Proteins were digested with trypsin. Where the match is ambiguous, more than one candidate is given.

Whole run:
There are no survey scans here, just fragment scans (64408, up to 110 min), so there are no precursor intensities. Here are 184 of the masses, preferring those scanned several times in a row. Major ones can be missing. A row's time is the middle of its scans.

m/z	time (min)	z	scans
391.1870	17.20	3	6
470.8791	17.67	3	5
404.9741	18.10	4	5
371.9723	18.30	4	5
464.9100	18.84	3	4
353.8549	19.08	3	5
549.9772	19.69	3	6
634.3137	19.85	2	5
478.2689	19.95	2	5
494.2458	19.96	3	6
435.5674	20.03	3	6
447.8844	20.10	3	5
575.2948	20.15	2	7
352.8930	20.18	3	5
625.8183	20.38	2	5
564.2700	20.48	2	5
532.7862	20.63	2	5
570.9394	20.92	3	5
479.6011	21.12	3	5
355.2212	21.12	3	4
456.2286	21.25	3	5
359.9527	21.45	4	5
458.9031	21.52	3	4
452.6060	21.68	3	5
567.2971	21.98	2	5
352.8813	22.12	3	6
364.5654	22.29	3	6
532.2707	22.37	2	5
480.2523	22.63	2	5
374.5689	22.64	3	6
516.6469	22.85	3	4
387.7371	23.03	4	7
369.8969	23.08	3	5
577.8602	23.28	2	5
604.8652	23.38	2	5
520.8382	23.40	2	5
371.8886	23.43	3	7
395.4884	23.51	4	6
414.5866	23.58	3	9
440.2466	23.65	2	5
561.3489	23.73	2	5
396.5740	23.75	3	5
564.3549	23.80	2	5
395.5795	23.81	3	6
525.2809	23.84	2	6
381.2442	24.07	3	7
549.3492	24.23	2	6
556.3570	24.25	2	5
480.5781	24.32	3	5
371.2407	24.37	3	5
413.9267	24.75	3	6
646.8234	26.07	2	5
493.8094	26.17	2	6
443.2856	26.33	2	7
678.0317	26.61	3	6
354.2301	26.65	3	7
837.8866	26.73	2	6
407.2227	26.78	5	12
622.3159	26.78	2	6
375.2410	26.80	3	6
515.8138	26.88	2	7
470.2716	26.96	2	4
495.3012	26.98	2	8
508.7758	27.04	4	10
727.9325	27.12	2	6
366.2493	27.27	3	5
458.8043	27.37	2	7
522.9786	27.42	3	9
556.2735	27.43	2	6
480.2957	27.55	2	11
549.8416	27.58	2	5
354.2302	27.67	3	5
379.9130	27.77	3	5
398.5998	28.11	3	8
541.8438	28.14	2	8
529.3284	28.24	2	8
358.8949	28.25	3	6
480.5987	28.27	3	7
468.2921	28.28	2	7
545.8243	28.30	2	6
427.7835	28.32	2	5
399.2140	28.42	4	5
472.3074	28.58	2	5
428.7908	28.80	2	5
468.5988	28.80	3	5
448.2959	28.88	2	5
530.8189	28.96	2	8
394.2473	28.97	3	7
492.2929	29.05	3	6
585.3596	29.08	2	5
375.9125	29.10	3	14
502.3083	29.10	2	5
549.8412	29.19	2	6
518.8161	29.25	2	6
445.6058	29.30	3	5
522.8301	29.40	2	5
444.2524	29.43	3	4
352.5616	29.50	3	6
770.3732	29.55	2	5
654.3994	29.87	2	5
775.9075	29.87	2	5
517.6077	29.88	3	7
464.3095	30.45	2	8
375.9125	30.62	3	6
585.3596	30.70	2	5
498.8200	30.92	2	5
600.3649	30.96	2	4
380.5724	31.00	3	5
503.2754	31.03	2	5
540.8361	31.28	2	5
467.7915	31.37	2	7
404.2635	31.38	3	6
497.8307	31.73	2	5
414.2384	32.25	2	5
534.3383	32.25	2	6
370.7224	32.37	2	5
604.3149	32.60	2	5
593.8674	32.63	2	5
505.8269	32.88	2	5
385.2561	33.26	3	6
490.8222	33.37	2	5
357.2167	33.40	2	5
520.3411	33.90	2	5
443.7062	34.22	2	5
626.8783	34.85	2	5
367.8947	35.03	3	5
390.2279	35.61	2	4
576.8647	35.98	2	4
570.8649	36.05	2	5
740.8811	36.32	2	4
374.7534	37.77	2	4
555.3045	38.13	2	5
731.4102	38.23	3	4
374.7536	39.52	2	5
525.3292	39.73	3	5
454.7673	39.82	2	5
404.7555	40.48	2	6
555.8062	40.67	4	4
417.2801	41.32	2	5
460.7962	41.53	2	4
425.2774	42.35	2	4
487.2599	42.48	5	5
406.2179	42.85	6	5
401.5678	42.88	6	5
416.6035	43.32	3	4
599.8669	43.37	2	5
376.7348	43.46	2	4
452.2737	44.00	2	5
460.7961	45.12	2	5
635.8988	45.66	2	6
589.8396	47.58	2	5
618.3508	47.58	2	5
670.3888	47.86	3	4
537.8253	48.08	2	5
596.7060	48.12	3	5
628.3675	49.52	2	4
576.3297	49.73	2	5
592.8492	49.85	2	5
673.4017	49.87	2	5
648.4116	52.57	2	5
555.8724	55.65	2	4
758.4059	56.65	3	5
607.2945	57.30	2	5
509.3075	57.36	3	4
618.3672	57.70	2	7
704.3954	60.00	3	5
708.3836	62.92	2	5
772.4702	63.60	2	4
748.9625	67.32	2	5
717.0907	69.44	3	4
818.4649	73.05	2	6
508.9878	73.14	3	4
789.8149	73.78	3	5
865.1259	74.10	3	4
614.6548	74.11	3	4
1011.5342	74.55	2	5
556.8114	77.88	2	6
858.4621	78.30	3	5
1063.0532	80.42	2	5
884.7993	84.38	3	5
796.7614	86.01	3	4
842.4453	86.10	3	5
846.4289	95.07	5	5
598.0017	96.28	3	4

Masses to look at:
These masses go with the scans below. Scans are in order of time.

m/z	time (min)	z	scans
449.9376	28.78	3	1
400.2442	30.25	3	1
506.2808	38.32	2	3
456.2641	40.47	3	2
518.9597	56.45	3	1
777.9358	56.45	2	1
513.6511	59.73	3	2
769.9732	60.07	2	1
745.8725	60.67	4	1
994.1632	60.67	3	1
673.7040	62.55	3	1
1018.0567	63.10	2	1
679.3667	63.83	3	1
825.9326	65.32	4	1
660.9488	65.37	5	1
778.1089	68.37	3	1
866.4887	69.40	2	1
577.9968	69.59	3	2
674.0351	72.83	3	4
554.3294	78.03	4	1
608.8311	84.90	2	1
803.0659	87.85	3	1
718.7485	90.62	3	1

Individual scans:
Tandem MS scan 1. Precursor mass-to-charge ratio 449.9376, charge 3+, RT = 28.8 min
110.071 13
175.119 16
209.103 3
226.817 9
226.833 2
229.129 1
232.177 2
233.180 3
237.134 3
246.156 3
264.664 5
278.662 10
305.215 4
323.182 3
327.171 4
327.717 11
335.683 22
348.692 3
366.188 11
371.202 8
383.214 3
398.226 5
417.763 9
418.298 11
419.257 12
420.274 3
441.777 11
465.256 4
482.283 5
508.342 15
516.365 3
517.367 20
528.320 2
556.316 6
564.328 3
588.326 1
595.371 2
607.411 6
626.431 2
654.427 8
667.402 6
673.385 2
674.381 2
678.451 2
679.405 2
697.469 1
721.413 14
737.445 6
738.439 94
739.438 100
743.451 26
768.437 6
Top hit: [TMTpro]-NHNAVGK[TMTpro] (98%)
Labelled peaks: y2 508.34; y3 607.41; y4 678.45; b1 419.26; b2 556.32; b2++ 278.66; b3++ 335.68; b4++ 371.20; b3-NH3++ 327.17; a2 528.32; immonium H 110.07; intact tag 305.22

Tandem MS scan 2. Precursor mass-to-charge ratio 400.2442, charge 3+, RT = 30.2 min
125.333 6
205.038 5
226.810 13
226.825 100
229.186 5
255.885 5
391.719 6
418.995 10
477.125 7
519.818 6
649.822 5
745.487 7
Top hit: no confident match

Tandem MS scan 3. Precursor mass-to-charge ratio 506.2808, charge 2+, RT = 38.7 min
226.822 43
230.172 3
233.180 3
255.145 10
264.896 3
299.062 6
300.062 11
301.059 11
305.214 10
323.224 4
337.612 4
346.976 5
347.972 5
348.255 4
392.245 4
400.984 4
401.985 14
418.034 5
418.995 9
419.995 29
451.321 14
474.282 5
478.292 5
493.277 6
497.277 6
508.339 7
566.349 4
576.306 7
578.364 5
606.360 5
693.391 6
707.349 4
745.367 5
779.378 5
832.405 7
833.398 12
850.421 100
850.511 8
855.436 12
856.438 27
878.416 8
Top hit: [TMTpro]-MGISSGR (70%)
Labelled peaks: y6 576.31; b2 493.28; b3 606.36; b4 693.39; a3 578.36; precursor-H2O++ 497.28; intact tag 305.21

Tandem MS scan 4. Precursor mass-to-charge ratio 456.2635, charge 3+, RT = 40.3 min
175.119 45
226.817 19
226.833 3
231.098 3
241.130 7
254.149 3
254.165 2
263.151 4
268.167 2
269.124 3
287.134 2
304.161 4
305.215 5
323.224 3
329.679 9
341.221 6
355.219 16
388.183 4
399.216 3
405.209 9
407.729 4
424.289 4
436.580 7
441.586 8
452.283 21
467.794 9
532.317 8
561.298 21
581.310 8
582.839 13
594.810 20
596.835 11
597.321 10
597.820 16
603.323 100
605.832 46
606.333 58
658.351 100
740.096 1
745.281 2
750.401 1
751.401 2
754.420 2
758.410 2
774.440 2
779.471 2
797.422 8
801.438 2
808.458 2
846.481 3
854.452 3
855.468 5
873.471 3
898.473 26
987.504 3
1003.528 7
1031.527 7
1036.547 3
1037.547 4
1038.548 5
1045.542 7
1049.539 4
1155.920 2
Top hit: [TMTpro]-FTRPGVTER (99%)
Labelled peaks: y1 175.12; y2 304.16; y3 405.21; y5 561.30; y6 658.35; y6++ 329.68; y7++ 407.73; b1 452.28; b3++ 355.22; b7++ 532.32; b8++ 596.84; y2-NH3 287.13; y3-NH3 388.18; y7-NH3 797.42; y7-NH3++ 399.22; y8-NH3 898.47; b5-NH3 846.48; a1 424.29; int. TE 231.10; int. PGV 254.15; intact tag 305.22

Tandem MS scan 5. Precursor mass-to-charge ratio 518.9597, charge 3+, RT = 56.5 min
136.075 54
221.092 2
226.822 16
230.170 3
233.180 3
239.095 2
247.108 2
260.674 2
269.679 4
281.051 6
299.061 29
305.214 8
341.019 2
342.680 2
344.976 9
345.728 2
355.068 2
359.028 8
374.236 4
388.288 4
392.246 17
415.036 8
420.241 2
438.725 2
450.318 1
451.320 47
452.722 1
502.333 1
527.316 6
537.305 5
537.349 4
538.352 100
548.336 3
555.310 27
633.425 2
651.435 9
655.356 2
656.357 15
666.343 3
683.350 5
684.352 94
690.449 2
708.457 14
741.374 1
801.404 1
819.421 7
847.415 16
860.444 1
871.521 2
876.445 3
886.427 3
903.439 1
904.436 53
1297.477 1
Top hit: [TMTpro]-SYEYGLSK[TMTpro] (99%)
Labelled peaks: y1 451.32; y2 538.35; y2++ 269.68; y3 651.44; y4 708.46; y5 871.52; b1 392.25; b2 555.31; b3 684.35; b4 847.42; b5 904.44; y2-H2O++ 260.67; y3-H2O 633.43; y4-H2O 690.45; y4-H2O++ 345.73; b3-H2O 666.34; b5-H2O 886.43; a2 527.32; a3 656.36; a4 819.42; a5 876.45; int. YG 221.09; immonium Y 136.08; intact tag 305.21

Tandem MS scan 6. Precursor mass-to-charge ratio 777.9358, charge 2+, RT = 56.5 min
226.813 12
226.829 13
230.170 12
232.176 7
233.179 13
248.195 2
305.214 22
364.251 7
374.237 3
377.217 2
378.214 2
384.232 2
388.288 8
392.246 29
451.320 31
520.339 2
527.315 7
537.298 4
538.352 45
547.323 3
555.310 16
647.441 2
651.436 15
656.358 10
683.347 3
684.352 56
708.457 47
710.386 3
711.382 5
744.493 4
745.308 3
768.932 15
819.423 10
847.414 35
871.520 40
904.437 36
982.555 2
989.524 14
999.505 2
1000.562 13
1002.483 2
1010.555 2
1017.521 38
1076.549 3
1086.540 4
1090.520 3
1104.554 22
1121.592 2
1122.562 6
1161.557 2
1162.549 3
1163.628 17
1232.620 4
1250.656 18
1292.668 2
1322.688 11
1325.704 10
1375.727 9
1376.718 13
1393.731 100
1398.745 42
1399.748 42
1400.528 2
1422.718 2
The same neutral mass as scan 5, at another charge and at about the same time. The peaks in common include scan 5's b3, b4, b5, y1, y2, y3, y4 and y5.
Top hit: [TMTpro]-SYEYGLSK[TMTpro] (99%)
Labelled peaks: y1 451.32; y2 538.35; y3 651.44; y4 708.46; y5 871.52; y6 1000.56; y7 1163.63; b1 392.25; b2 555.31; b3 684.35; b4 847.41; b5 904.44; b6 1017.52; b7 1104.55; y2-H2O 520.34; y6-H2O 982.56; b2-H2O 537.30; b6-H2O 999.51; b7-H2O 1086.54; a1 364.25; a2 527.32; a3 656.36; a4 819.42; a6 989.52; precursor-H2O++ 768.93; intact tag 305.21

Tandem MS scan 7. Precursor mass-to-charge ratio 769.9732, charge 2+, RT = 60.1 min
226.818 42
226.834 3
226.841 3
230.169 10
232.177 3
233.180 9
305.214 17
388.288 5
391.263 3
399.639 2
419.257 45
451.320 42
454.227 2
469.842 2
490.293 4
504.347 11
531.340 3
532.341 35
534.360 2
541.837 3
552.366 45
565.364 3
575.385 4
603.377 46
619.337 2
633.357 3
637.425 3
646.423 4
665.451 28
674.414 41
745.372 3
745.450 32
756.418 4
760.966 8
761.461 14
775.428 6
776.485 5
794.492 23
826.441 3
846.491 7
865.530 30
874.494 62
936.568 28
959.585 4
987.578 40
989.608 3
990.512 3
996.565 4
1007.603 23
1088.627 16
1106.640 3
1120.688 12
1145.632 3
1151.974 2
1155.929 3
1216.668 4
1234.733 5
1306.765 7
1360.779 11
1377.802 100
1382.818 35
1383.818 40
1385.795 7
Top hit: [TMTpro]-NLAAAEITK[TMTpro] (99%)
Labelled peaks: y1 451.32; y2 552.37; y3 665.45; y4 794.49; y5 865.53; y6 936.57; y7 1007.60; y8 1120.69; b1 419.26; b2 532.34; b3 603.38; b4 674.41; b5 745.45; b6 874.49; b7 987.58; b8 1088.63; y2-H2O 534.36; y4-H2O 776.49; a1 391.26; a2 504.35; a3 575.39; a4 646.42; a7 959.59; precursor-H2O++ 760.97; precursor-NH3++ 761.46; intact tag 305.21

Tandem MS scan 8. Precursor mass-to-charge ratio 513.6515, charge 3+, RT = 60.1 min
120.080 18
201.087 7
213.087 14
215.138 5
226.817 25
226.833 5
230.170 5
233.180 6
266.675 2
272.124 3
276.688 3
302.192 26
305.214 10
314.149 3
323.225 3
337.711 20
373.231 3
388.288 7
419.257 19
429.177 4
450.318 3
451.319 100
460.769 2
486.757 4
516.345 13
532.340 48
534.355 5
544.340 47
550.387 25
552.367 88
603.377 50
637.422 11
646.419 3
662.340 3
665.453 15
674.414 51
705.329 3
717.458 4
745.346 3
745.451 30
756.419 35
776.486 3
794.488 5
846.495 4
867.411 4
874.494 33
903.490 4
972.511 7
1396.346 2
Same neutral mass as scan 7, at another charge and at about the same time. Recurring here: that scan's b3, b4, b5, b6, y1, y2, y3 and y4.
Top hit: [TMTpro]-NLAAAEITK[TMTpro] (99%)
Labelled peaks: y1 451.32; y2 552.37; y2++ 276.69; y3 665.45; y4 794.49; b1 419.26; b2 532.34; b3 603.38; b4 674.41; b5 745.45; b6 874.49; y2-H2O 534.36; y4-H2O 776.49; a4 646.42; a5 717.46; a6 846.50; int. AE 201.09; int. IT 215.14; int. AAE 272.12; intact tag 305.21

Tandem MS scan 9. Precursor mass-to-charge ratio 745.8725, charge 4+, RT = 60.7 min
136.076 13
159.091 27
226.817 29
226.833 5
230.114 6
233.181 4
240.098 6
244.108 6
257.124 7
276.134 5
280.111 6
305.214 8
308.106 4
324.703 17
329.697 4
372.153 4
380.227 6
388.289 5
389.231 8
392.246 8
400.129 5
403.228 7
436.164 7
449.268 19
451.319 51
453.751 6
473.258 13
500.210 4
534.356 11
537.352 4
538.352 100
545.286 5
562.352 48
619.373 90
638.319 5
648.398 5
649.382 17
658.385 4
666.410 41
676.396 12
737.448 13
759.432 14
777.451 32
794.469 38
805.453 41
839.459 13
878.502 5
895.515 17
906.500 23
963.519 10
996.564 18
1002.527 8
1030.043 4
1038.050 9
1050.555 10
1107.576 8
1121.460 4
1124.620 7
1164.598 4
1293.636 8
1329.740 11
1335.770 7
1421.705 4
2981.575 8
Top hit: [TMTpro]-SGIGWTGSGGEQQC[Carbamidomethyl]FQTTGAQSK[TMTpro] (99%)
Labelled peaks: y1 451.32; y2 538.35; y3 666.41; y4 737.45; y5 794.47; y6 895.52; y7 996.56; y8 1124.62; b1 392.25; b2 449.27; b3 562.35; b4 619.37; b5 805.45; b6 906.50; b7 963.52; b8 1050.56; b9 1107.58; b10 1164.60; b11 1293.64; b12 1421.71; y3-H2O 648.40; y3-NH3 649.38; y3-H2O++ 324.70; a3 534.36; a6 878.50; int. QT 230.11; int. GW 244.11; int. QQ 257.12; int. FQ 276.13; int. C[Carbamidomethyl]F-CO 280.11; int. C[Carbamidomethyl]F 308.11; int. GGEQ 372.15; int. QC[Carbamidomethyl]F 436.16; immonium W 159.09; intact tag 305.21

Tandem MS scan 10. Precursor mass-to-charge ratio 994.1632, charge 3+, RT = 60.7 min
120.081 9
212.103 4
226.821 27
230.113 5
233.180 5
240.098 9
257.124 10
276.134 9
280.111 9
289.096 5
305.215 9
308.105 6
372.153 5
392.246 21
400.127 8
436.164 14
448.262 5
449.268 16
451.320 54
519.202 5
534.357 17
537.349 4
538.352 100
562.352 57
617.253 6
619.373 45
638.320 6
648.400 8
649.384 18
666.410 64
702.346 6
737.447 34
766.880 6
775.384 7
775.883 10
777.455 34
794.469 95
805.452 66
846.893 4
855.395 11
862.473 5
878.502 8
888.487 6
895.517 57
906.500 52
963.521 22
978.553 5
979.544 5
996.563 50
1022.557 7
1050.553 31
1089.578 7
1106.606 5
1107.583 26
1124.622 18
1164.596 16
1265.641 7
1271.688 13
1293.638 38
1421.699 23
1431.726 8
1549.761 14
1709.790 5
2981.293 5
Same neutral mass as scan 9, in a different charge state and at about the same time. Shared peaks include that scan's y1, y2, y3, y4, y5, y6, y7 and y8.
Top hit: [TMTpro]-SGIGWTGSGGEQQC[Carbamidomethyl]FQTTGAQSK[TMTpro] (99%)
Labelled peaks: y1 451.32; y2 538.35; y3 666.41; y4 737.45; y5 794.47; y6 895.52; y6++ 448.26; y7 996.56; y8 1124.62; y9 1271.69; y10 1431.73; b1 392.25; b2 449.27; b3 562.35; b4 619.37; b5 805.45; b6 906.50; b7 963.52; b8 1050.55; b9 1107.58; b10 1164.60; b11 1293.64; b12 1421.70; b13 1549.76; b14 1709.79; y3-H2O 648.40; y3-NH3 649.38; y7-H2O 978.55; y7-NH3 979.54; y8-H2O 1106.61; b6-H2O 888.49; a3 534.36; a5 777.46; a6 878.50; a8 1022.56; a11 1265.64; int. QT-H2O 212.10; int. QT 230.11; int. QQ 257.12; int. FQ 276.13; int. C[Carbamidomethyl]F-CO 280.11; int. QC[Carbamidomethyl] 289.10; int. C[Carbamidomethyl]F 308.11; int. GGEQ 372.15; int. QC[Carbamidomethyl]F 436.16; immonium F 120.08; intact tag 305.22

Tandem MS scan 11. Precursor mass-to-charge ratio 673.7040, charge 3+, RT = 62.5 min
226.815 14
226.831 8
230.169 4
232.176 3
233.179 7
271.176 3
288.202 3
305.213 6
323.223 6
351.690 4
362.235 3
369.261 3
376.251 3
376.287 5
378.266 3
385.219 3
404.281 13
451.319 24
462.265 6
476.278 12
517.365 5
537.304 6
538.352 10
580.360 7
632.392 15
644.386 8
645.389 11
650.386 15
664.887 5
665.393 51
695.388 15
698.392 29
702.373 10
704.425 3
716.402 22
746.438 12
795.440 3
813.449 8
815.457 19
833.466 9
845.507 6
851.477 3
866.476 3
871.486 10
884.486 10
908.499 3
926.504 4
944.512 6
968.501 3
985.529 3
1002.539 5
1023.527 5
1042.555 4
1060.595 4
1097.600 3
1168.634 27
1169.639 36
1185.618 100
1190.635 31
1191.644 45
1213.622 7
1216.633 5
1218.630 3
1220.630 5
Top hit: [TMTpro]-TMLYAINGGVDEK[TMTpro] (99%)
Labelled peaks: y1 451.32; y2 580.36; y3 695.39; y5 851.48; y6 908.50; b2 537.30; b3 650.39; b4 813.45; b5 884.49; b8 1168.63; y5-H2O 833.47; b4-H2O 795.44; b5-H2O 866.48; a1 378.27; intact tag 305.21; b8 M+1 1169.64

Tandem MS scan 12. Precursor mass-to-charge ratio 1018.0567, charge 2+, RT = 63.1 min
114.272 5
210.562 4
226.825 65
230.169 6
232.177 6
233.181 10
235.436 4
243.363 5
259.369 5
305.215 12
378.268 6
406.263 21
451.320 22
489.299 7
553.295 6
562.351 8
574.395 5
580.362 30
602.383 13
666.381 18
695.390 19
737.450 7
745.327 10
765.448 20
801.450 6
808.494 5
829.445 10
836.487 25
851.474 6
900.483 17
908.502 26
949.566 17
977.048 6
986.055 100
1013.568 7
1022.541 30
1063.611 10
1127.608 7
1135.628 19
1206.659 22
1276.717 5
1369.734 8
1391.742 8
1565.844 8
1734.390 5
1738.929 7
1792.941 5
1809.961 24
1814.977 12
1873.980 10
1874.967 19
Relative to scan 11, the neutral mass is about 16.01 Da heavier. The peaks in common include scan 11's y1, y2, y3, y5 and y6. Shifted by that mass: that scan's b3 to 666.38, b4 to 829.45, b5 to 900.48.
Top hit: [TMTpro]-TM[Oxidation]LYAINGGVDEK[TMTpro] (99%)
Labelled peaks: y1 451.32; y2 580.36; y3 695.39; y5 851.47; y6 908.50; y7 1022.54; y8 1135.63; y9 1206.66; y10 1369.73; b1 406.26; b2 553.30; b3 666.38; b4 829.45; b5 900.48; b6 1013.57; b7 1127.61; y2-H2O 562.35; y12-CH4SO 1565.84; b2-CH4SO 489.30; b3-CH4SO 602.38; b4-CH4SO 765.45; b5-CH4SO 836.49; b6-CH4SO 949.57; b7-CH4SO 1063.61; b10-CH4SO 1276.72; b11-CH4SO 1391.74; a1 378.27; a4 801.45; precursor-CH4SO++ 986.06; intact tag 305.22

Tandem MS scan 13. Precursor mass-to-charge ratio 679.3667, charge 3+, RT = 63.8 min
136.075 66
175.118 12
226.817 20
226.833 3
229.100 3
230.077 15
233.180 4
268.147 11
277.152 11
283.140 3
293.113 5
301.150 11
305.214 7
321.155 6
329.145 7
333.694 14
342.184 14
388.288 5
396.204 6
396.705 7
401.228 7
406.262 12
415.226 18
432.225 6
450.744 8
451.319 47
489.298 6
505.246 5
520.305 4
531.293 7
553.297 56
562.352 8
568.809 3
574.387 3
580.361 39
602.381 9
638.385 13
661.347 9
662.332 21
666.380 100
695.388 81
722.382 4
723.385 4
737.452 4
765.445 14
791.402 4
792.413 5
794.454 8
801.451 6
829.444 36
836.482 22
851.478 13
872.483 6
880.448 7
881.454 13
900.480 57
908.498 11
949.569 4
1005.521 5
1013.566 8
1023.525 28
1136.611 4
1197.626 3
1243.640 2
Against scan 12, this peptide measures about 0.98 Da heavier. Recurring here: that scan's b4, b5, b6, y1, y2, y3, y5 and y6. Moved by the same mass: scan 12's y7 to 1023.53, y8 to 1136.61.
Top hit: [TMTpro]-TM[Oxidation]LYAIN[Deamidated]GGVDEK[TMTpro] (99%)
Labelled peaks: y1 451.32; y2 580.36; y3 695.39; y4 794.45; y5 851.48; y6 908.50; y7 1023.53; y8 1136.61; y8++ 568.81; b1 406.26; b2 553.30; b3 666.38; b4 829.44; b5 900.48; b6 1013.57; y2-H2O 562.35; y7-H2O 1005.52; b2-CH4SO 489.30; b3-CH4SO 602.38; b4-CH4SO 765.45; b5-CH4SO 836.48; b6-CH4SO 949.57; a3 638.39; a4 801.45; a5 872.48; int. N[Deamidated]GG 230.08; int. LY 277.15; int. N[Deamidated]GGV 329.15; immonium Y 136.08; intact tag 305.21

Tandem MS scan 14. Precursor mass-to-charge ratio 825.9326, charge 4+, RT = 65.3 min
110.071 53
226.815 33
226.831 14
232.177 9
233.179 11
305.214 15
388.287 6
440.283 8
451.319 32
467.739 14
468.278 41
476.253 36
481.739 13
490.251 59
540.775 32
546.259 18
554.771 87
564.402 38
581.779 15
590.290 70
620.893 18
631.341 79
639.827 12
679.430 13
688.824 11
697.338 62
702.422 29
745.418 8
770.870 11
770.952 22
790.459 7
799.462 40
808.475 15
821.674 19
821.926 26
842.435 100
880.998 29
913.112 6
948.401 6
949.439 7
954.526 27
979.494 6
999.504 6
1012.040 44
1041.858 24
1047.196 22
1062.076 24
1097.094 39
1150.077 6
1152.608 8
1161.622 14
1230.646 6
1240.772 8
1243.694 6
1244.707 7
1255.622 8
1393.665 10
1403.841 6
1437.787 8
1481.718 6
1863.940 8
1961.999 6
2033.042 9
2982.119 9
Top hit: [TMTpro]-YYPNHEAVDFYGHYK[TMTpro]EDIK[TMTpro] (99%)
Labelled peaks: y1 451.32; y2 564.40; y3 679.43; y4 808.48; y5 1240.77; y5++ 620.89; y6 1403.84; y6++ 702.42; y7++ 770.95; y8++ 799.46; y9++ 881.00; y10++ 954.53; y11++ 1012.04; y13++ 1097.09; y14++ 1161.62; b1 468.28; b2 631.34; b4 842.44; b5 979.49; b5++ 490.25; b6++ 554.77; b7++ 590.29; b8++ 639.83; b9 1393.67; b9++ 697.34; b10++ 770.87; b13++ 949.44; b17+++ 913.11; y4-H2O 790.46; y14-H2O++ 1152.61; b5-NH3++ 481.74; b6-NH3++ 546.26; b7-NH3++ 581.78; b9-NH3++ 688.82; a1 440.28; precursor-NH3++++ 821.67; immonium H 110.07; intact tag 305.21; precursor-NH3++++ M+1 821.93

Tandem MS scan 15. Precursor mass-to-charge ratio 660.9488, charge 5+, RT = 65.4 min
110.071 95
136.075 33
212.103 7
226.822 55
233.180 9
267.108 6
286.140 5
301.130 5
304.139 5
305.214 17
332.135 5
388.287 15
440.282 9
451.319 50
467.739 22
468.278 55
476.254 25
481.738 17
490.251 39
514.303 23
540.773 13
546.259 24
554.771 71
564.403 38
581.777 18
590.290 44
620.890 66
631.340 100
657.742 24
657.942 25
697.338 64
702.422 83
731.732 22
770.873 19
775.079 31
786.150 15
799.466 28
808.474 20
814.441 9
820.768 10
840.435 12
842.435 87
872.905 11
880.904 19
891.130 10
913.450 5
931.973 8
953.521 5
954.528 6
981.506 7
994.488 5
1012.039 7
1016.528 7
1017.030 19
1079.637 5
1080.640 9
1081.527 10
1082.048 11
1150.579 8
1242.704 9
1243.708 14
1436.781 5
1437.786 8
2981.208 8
Same neutral mass as scan 14, in a different charge state and at about the same time. The peaks in common include scan 14's y1, y2, y4, y5++, y6++, y8++, y10++ and y11++.
Top hit: [TMTpro]-YYPNHEAVDFYGHYK[TMTpro]EDIK[TMTpro] (99%)
Labelled peaks: y1 451.32; y2 564.40; y4 808.47; y5++ 620.89; y6++ 702.42; y7+++ 514.30; y8++ 799.47; y10++ 954.53; y11++ 1012.04; y13+++ 731.73; b1 468.28; b2 631.34; b4 842.44; b5++ 490.25; b6++ 554.77; b7++ 590.29; b9++ 697.34; b10++ 770.87; b5-NH3++ 481.74; b6-NH3++ 546.26; b7-NH3++ 581.78; a1 440.28; a4 814.44; int. PN 212.10; int. HE 267.11; int. AVD 286.14; int. HY 301.13; int. YK[TMTpro]ED 840.44; immonium H 110.07; immonium Y 136.08; intact tag 305.21

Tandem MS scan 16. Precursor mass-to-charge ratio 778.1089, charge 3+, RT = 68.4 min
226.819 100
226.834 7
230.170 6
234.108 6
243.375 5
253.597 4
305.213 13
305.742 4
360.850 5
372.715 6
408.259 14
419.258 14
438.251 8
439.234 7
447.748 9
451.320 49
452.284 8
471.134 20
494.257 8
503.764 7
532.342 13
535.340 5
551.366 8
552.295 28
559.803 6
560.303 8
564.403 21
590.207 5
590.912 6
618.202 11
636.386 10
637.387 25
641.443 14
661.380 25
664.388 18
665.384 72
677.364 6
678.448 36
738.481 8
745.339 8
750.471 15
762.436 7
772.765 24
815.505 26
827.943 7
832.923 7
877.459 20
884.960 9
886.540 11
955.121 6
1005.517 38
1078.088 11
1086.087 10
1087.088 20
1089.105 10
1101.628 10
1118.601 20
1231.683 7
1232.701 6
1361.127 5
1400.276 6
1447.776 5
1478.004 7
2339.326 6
Top hit: [TMTpro]-NIETDQILSQAHNLK[TMTpro] (99%)
Labelled peaks: y1 451.32; y2 564.40; y3 678.45; y4 815.51; y4++ 408.26; y5 886.54; y7 1101.63; b1 419.26; b2 532.34; b3 661.38; b4 762.44; b5 877.46; b6 1005.52; b7 1118.60; b8 1231.68; b12++ 827.94; b13++ 884.96; intact tag 305.21

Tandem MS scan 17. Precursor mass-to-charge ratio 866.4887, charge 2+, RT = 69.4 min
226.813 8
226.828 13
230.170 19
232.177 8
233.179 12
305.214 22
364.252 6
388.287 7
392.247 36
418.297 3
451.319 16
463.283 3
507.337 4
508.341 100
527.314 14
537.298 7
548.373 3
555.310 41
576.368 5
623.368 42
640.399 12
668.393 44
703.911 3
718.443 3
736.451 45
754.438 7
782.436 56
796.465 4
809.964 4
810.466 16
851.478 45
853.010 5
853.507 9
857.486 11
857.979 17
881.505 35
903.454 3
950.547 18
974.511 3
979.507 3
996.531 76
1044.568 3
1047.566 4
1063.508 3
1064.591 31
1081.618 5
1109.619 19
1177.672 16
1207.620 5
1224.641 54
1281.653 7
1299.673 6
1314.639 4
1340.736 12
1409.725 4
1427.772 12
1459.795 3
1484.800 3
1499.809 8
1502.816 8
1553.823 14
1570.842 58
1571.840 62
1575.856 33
Top hit: [TMTpro]-SYLNVDIDGK[TMTpro] (99%)
Labelled peaks: y1 451.32; y2 508.34; y3 623.37; y4 736.45; y5 851.48; y6 950.55; y7 1064.59; y8 1177.67; y9 1340.74; b1 392.25; b2 555.31; b3 668.39; b4 782.44; b5 881.51; b6 996.53; b7 1109.62; b8 1224.64; b9 1281.65; y4-H2O 718.44; y7-NH3 1047.57; b2-H2O 537.30; b6-NH3 979.51; b8-NH3 1207.62; a1 364.25; a2 527.31; a3 640.40; a4 754.44; a5 853.51; a7 1081.62; precursor-H2O++ 857.49; precursor-NH3++ 857.98; intact tag 305.21

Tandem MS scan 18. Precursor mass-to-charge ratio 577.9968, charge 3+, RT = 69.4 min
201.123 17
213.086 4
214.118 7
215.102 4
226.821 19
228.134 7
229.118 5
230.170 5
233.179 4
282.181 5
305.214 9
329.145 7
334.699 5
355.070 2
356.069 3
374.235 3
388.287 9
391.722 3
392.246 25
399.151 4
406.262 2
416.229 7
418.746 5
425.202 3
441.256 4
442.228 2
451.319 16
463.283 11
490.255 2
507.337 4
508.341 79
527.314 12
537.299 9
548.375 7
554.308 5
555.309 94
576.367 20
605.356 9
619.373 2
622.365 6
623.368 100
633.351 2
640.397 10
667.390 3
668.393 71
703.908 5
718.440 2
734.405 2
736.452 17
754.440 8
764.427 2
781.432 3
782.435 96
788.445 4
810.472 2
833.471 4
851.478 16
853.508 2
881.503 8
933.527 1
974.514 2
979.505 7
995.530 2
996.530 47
The same neutral mass as scan 17, at another charge and at about the same time. Shared peaks include scan 17's b4, b5, b6, y1, y2, y3, y4 and y5.
Top hit: [TMTpro]-SYLNVDIDGK[TMTpro] (99%)
Labelled peaks: y1 451.32; y2 508.34; y3 623.37; y4 736.45; y5 851.48; b1 392.25; b2 555.31; b3 668.39; b4 782.44; b5 881.50; b6 996.53; y3-H2O 605.36; y4-H2O 718.44; y5-H2O 833.47; y6-NH3 933.53; b2-H2O 537.30; b4-H2O 764.43; b6-NH3 979.51; a2 527.31; a3 640.40; a4 754.44; a5 853.51; int. DI-CO 201.12; int. NV 214.12; int. VD 215.10; int. LN 228.13; int. DI 229.12; int. NVD 329.15; int. LNVD 442.23; intact tag 305.21

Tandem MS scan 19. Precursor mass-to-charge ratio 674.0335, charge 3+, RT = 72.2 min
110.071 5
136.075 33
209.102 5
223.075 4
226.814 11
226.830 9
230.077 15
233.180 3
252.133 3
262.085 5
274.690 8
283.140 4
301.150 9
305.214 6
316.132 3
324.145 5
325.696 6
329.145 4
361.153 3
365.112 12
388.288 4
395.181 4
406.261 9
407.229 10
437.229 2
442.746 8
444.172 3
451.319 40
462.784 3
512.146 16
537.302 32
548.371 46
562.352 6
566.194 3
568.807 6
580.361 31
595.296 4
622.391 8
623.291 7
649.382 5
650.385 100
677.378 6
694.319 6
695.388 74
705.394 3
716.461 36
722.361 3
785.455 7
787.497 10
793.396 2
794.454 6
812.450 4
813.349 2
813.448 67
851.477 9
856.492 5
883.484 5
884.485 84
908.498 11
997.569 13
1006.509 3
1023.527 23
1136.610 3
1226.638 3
Against scan 11, this peptide measures about 0.99 Da heavier. Shared peaks include that scan's b3, b4, b5, y1, y2, y3, y5 and y6.
Top hit: [TMTpro]-TMLYAIN[Deamidated]GGVDEK[TMTpro] (99%)
Labelled peaks: y1 451.32; y2 580.36; y3 695.39; y4 794.45; y5 851.48; y6 908.50; y7 1023.53; y8 1136.61; y8++ 568.81; b1 406.26; b2 537.30; b3 650.39; b4 813.45; b5 884.49; b6 997.57; b9 1226.64; y2-H2O 562.35; y3-H2O 677.38; a3 622.39; a4 785.46; a5 856.49; int. N[Deamidated]GG 230.08; int. N[Deamidated]GGV 329.15; immonium Y 136.08; intact tag 305.21

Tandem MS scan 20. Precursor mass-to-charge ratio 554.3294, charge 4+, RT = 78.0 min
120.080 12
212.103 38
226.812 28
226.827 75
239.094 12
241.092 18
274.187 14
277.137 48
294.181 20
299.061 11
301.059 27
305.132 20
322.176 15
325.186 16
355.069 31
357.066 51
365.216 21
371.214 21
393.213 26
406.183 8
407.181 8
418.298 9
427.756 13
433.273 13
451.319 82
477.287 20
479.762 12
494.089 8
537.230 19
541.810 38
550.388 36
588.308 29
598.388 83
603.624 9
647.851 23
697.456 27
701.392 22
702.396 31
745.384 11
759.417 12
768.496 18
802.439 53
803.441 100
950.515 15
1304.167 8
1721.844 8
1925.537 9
Top hit: [TMTpro]-GEIHIVEPDLASVVK[TMTpro] (99%)
Labelled peaks: y1 451.32; y2 550.39; b4++ 371.21; b5++ 427.76; b6++ 477.29; b7++ 541.81; b9++ 647.85

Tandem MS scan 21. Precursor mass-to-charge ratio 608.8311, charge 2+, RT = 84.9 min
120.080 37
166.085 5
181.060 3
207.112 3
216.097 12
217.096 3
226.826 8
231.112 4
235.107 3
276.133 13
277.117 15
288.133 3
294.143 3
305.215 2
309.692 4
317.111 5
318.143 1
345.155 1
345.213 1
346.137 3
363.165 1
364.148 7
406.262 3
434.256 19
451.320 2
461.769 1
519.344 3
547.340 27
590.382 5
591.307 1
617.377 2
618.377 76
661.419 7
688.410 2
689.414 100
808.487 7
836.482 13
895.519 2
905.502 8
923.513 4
Top hit: [TMTpro]-ELAAFSQF (99%)
Labelled peaks: y1 166.09; y2 294.14; b1 434.26; b2 547.34; b3 618.38; b4 689.41; b5 836.48; b6 923.51; y2-H2O 276.13; y2-NH3 277.12; y3-H2O 363.17; y3-NH3 364.15; b6-H2O 905.50; a1 406.26; a2 519.34; a3 590.38; a4 661.42; a5 808.49; a6 895.52; int. FS-CO 207.11; int. SQ 216.10; int. FS-H2O 217.10; int. FS 235.11; immonium F 120.08; intact tag 305.22

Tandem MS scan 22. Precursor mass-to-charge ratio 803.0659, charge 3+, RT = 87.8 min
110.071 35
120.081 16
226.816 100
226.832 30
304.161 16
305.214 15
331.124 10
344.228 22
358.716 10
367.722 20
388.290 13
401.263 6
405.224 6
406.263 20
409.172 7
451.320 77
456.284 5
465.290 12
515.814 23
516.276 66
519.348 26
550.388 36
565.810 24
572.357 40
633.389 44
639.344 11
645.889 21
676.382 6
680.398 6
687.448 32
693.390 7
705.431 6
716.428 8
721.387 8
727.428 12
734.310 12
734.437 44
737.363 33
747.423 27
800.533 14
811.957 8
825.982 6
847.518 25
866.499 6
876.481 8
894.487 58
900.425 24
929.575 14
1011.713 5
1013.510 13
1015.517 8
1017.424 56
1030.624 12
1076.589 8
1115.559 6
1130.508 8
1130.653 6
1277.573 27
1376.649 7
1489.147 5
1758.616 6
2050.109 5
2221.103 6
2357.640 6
Top hit: [TMTpro]-LEEAFHVFIPADEWDER (99%)
Labelled peaks: y2 304.16; y5 734.31; y8 1017.42; y9 1130.51; y10 1277.57; y11 1376.65; b3 676.38; b4 747.42; b5 894.49; b6++ 516.28; b7++ 565.81; b8++ 639.34; b5-H2O 876.48; a2 519.35; immonium H 110.07; immonium F 120.08; intact tag 305.21

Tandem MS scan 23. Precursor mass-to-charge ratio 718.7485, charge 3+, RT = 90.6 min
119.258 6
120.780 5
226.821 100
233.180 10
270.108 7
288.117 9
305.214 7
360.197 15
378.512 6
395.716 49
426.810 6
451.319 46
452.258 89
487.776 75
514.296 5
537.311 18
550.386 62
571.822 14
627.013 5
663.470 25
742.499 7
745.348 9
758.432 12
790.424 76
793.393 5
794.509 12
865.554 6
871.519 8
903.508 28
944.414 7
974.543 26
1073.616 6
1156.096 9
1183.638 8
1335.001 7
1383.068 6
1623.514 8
Top hit: [TMTpro]-DVAEALAVSEAMIVK[TMTpro] (99%)
Labelled peaks: y1 451.32; y2 550.39; y3 663.47; y4 794.51; y5 865.55; b5 790.42; b6 903.51; b7 974.54; b8 1073.62; int. SEA-H2O 270.11; int. SEA 288.12; intact tag 305.21

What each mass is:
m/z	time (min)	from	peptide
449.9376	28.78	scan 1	[TMTpro]-NHNAVGK[TMTpro]
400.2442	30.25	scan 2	not assigned
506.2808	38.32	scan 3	[TMTpro]-MGISSGR (uncertain)
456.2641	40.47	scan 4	[TMTpro]-FTRPGVTER
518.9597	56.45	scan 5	[TMTpro]-SYEYGLSK[TMTpro]
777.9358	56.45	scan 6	[TMTpro]-SYEYGLSK[TMTpro]
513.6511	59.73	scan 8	[TMTpro]-NLAAAEITK[TMTpro]
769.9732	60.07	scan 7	[TMTpro]-NLAAAEITK[TMTpro]
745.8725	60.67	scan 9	[TMTpro]-SGIGWTGSGGEQQC[Carbamidomethyl]FQTTGAQSK[TMTpro]
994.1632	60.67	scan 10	[TMTpro]-SGIGWTGSGGEQQC[Carbamidomethyl]FQTTGAQSK[TMTpro]
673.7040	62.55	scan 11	[TMTpro]-TMLYAINGGVDEK[TMTpro]
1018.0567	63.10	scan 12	[TMTpro]-TM[Oxidation]LYAINGGVDEK[TMTpro]
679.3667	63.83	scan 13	[TMTpro]-TM[Oxidation]LYAIN[Deamidated]GGVDEK[TMTpro]
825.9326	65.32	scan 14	[TMTpro]-YYPNHEAVDFYGHYK[TMTpro]EDIK[TMTpro]
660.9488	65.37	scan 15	[TMTpro]-YYPNHEAVDFYGHYK[TMTpro]EDIK[TMTpro]
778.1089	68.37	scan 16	[TMTpro]-NIETDQILSQAHNLK[TMTpro]
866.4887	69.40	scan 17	[TMTpro]-SYLNVDIDGK[TMTpro]
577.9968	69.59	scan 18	[TMTpro]-SYLNVDIDGK[TMTpro]
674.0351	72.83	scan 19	[TMTpro]-TMLYAIN[Deamidated]GGVDEK[TMTpro]
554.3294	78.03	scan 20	[TMTpro]-GEIHIVEPDLASVVK[TMTpro]
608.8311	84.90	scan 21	[TMTpro]-ELAAFSQF
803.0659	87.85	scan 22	[TMTpro]-LEEAFHVFIPADEWDER
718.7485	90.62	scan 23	[TMTpro]-DVAEALAVSEAMIVK[TMTpro]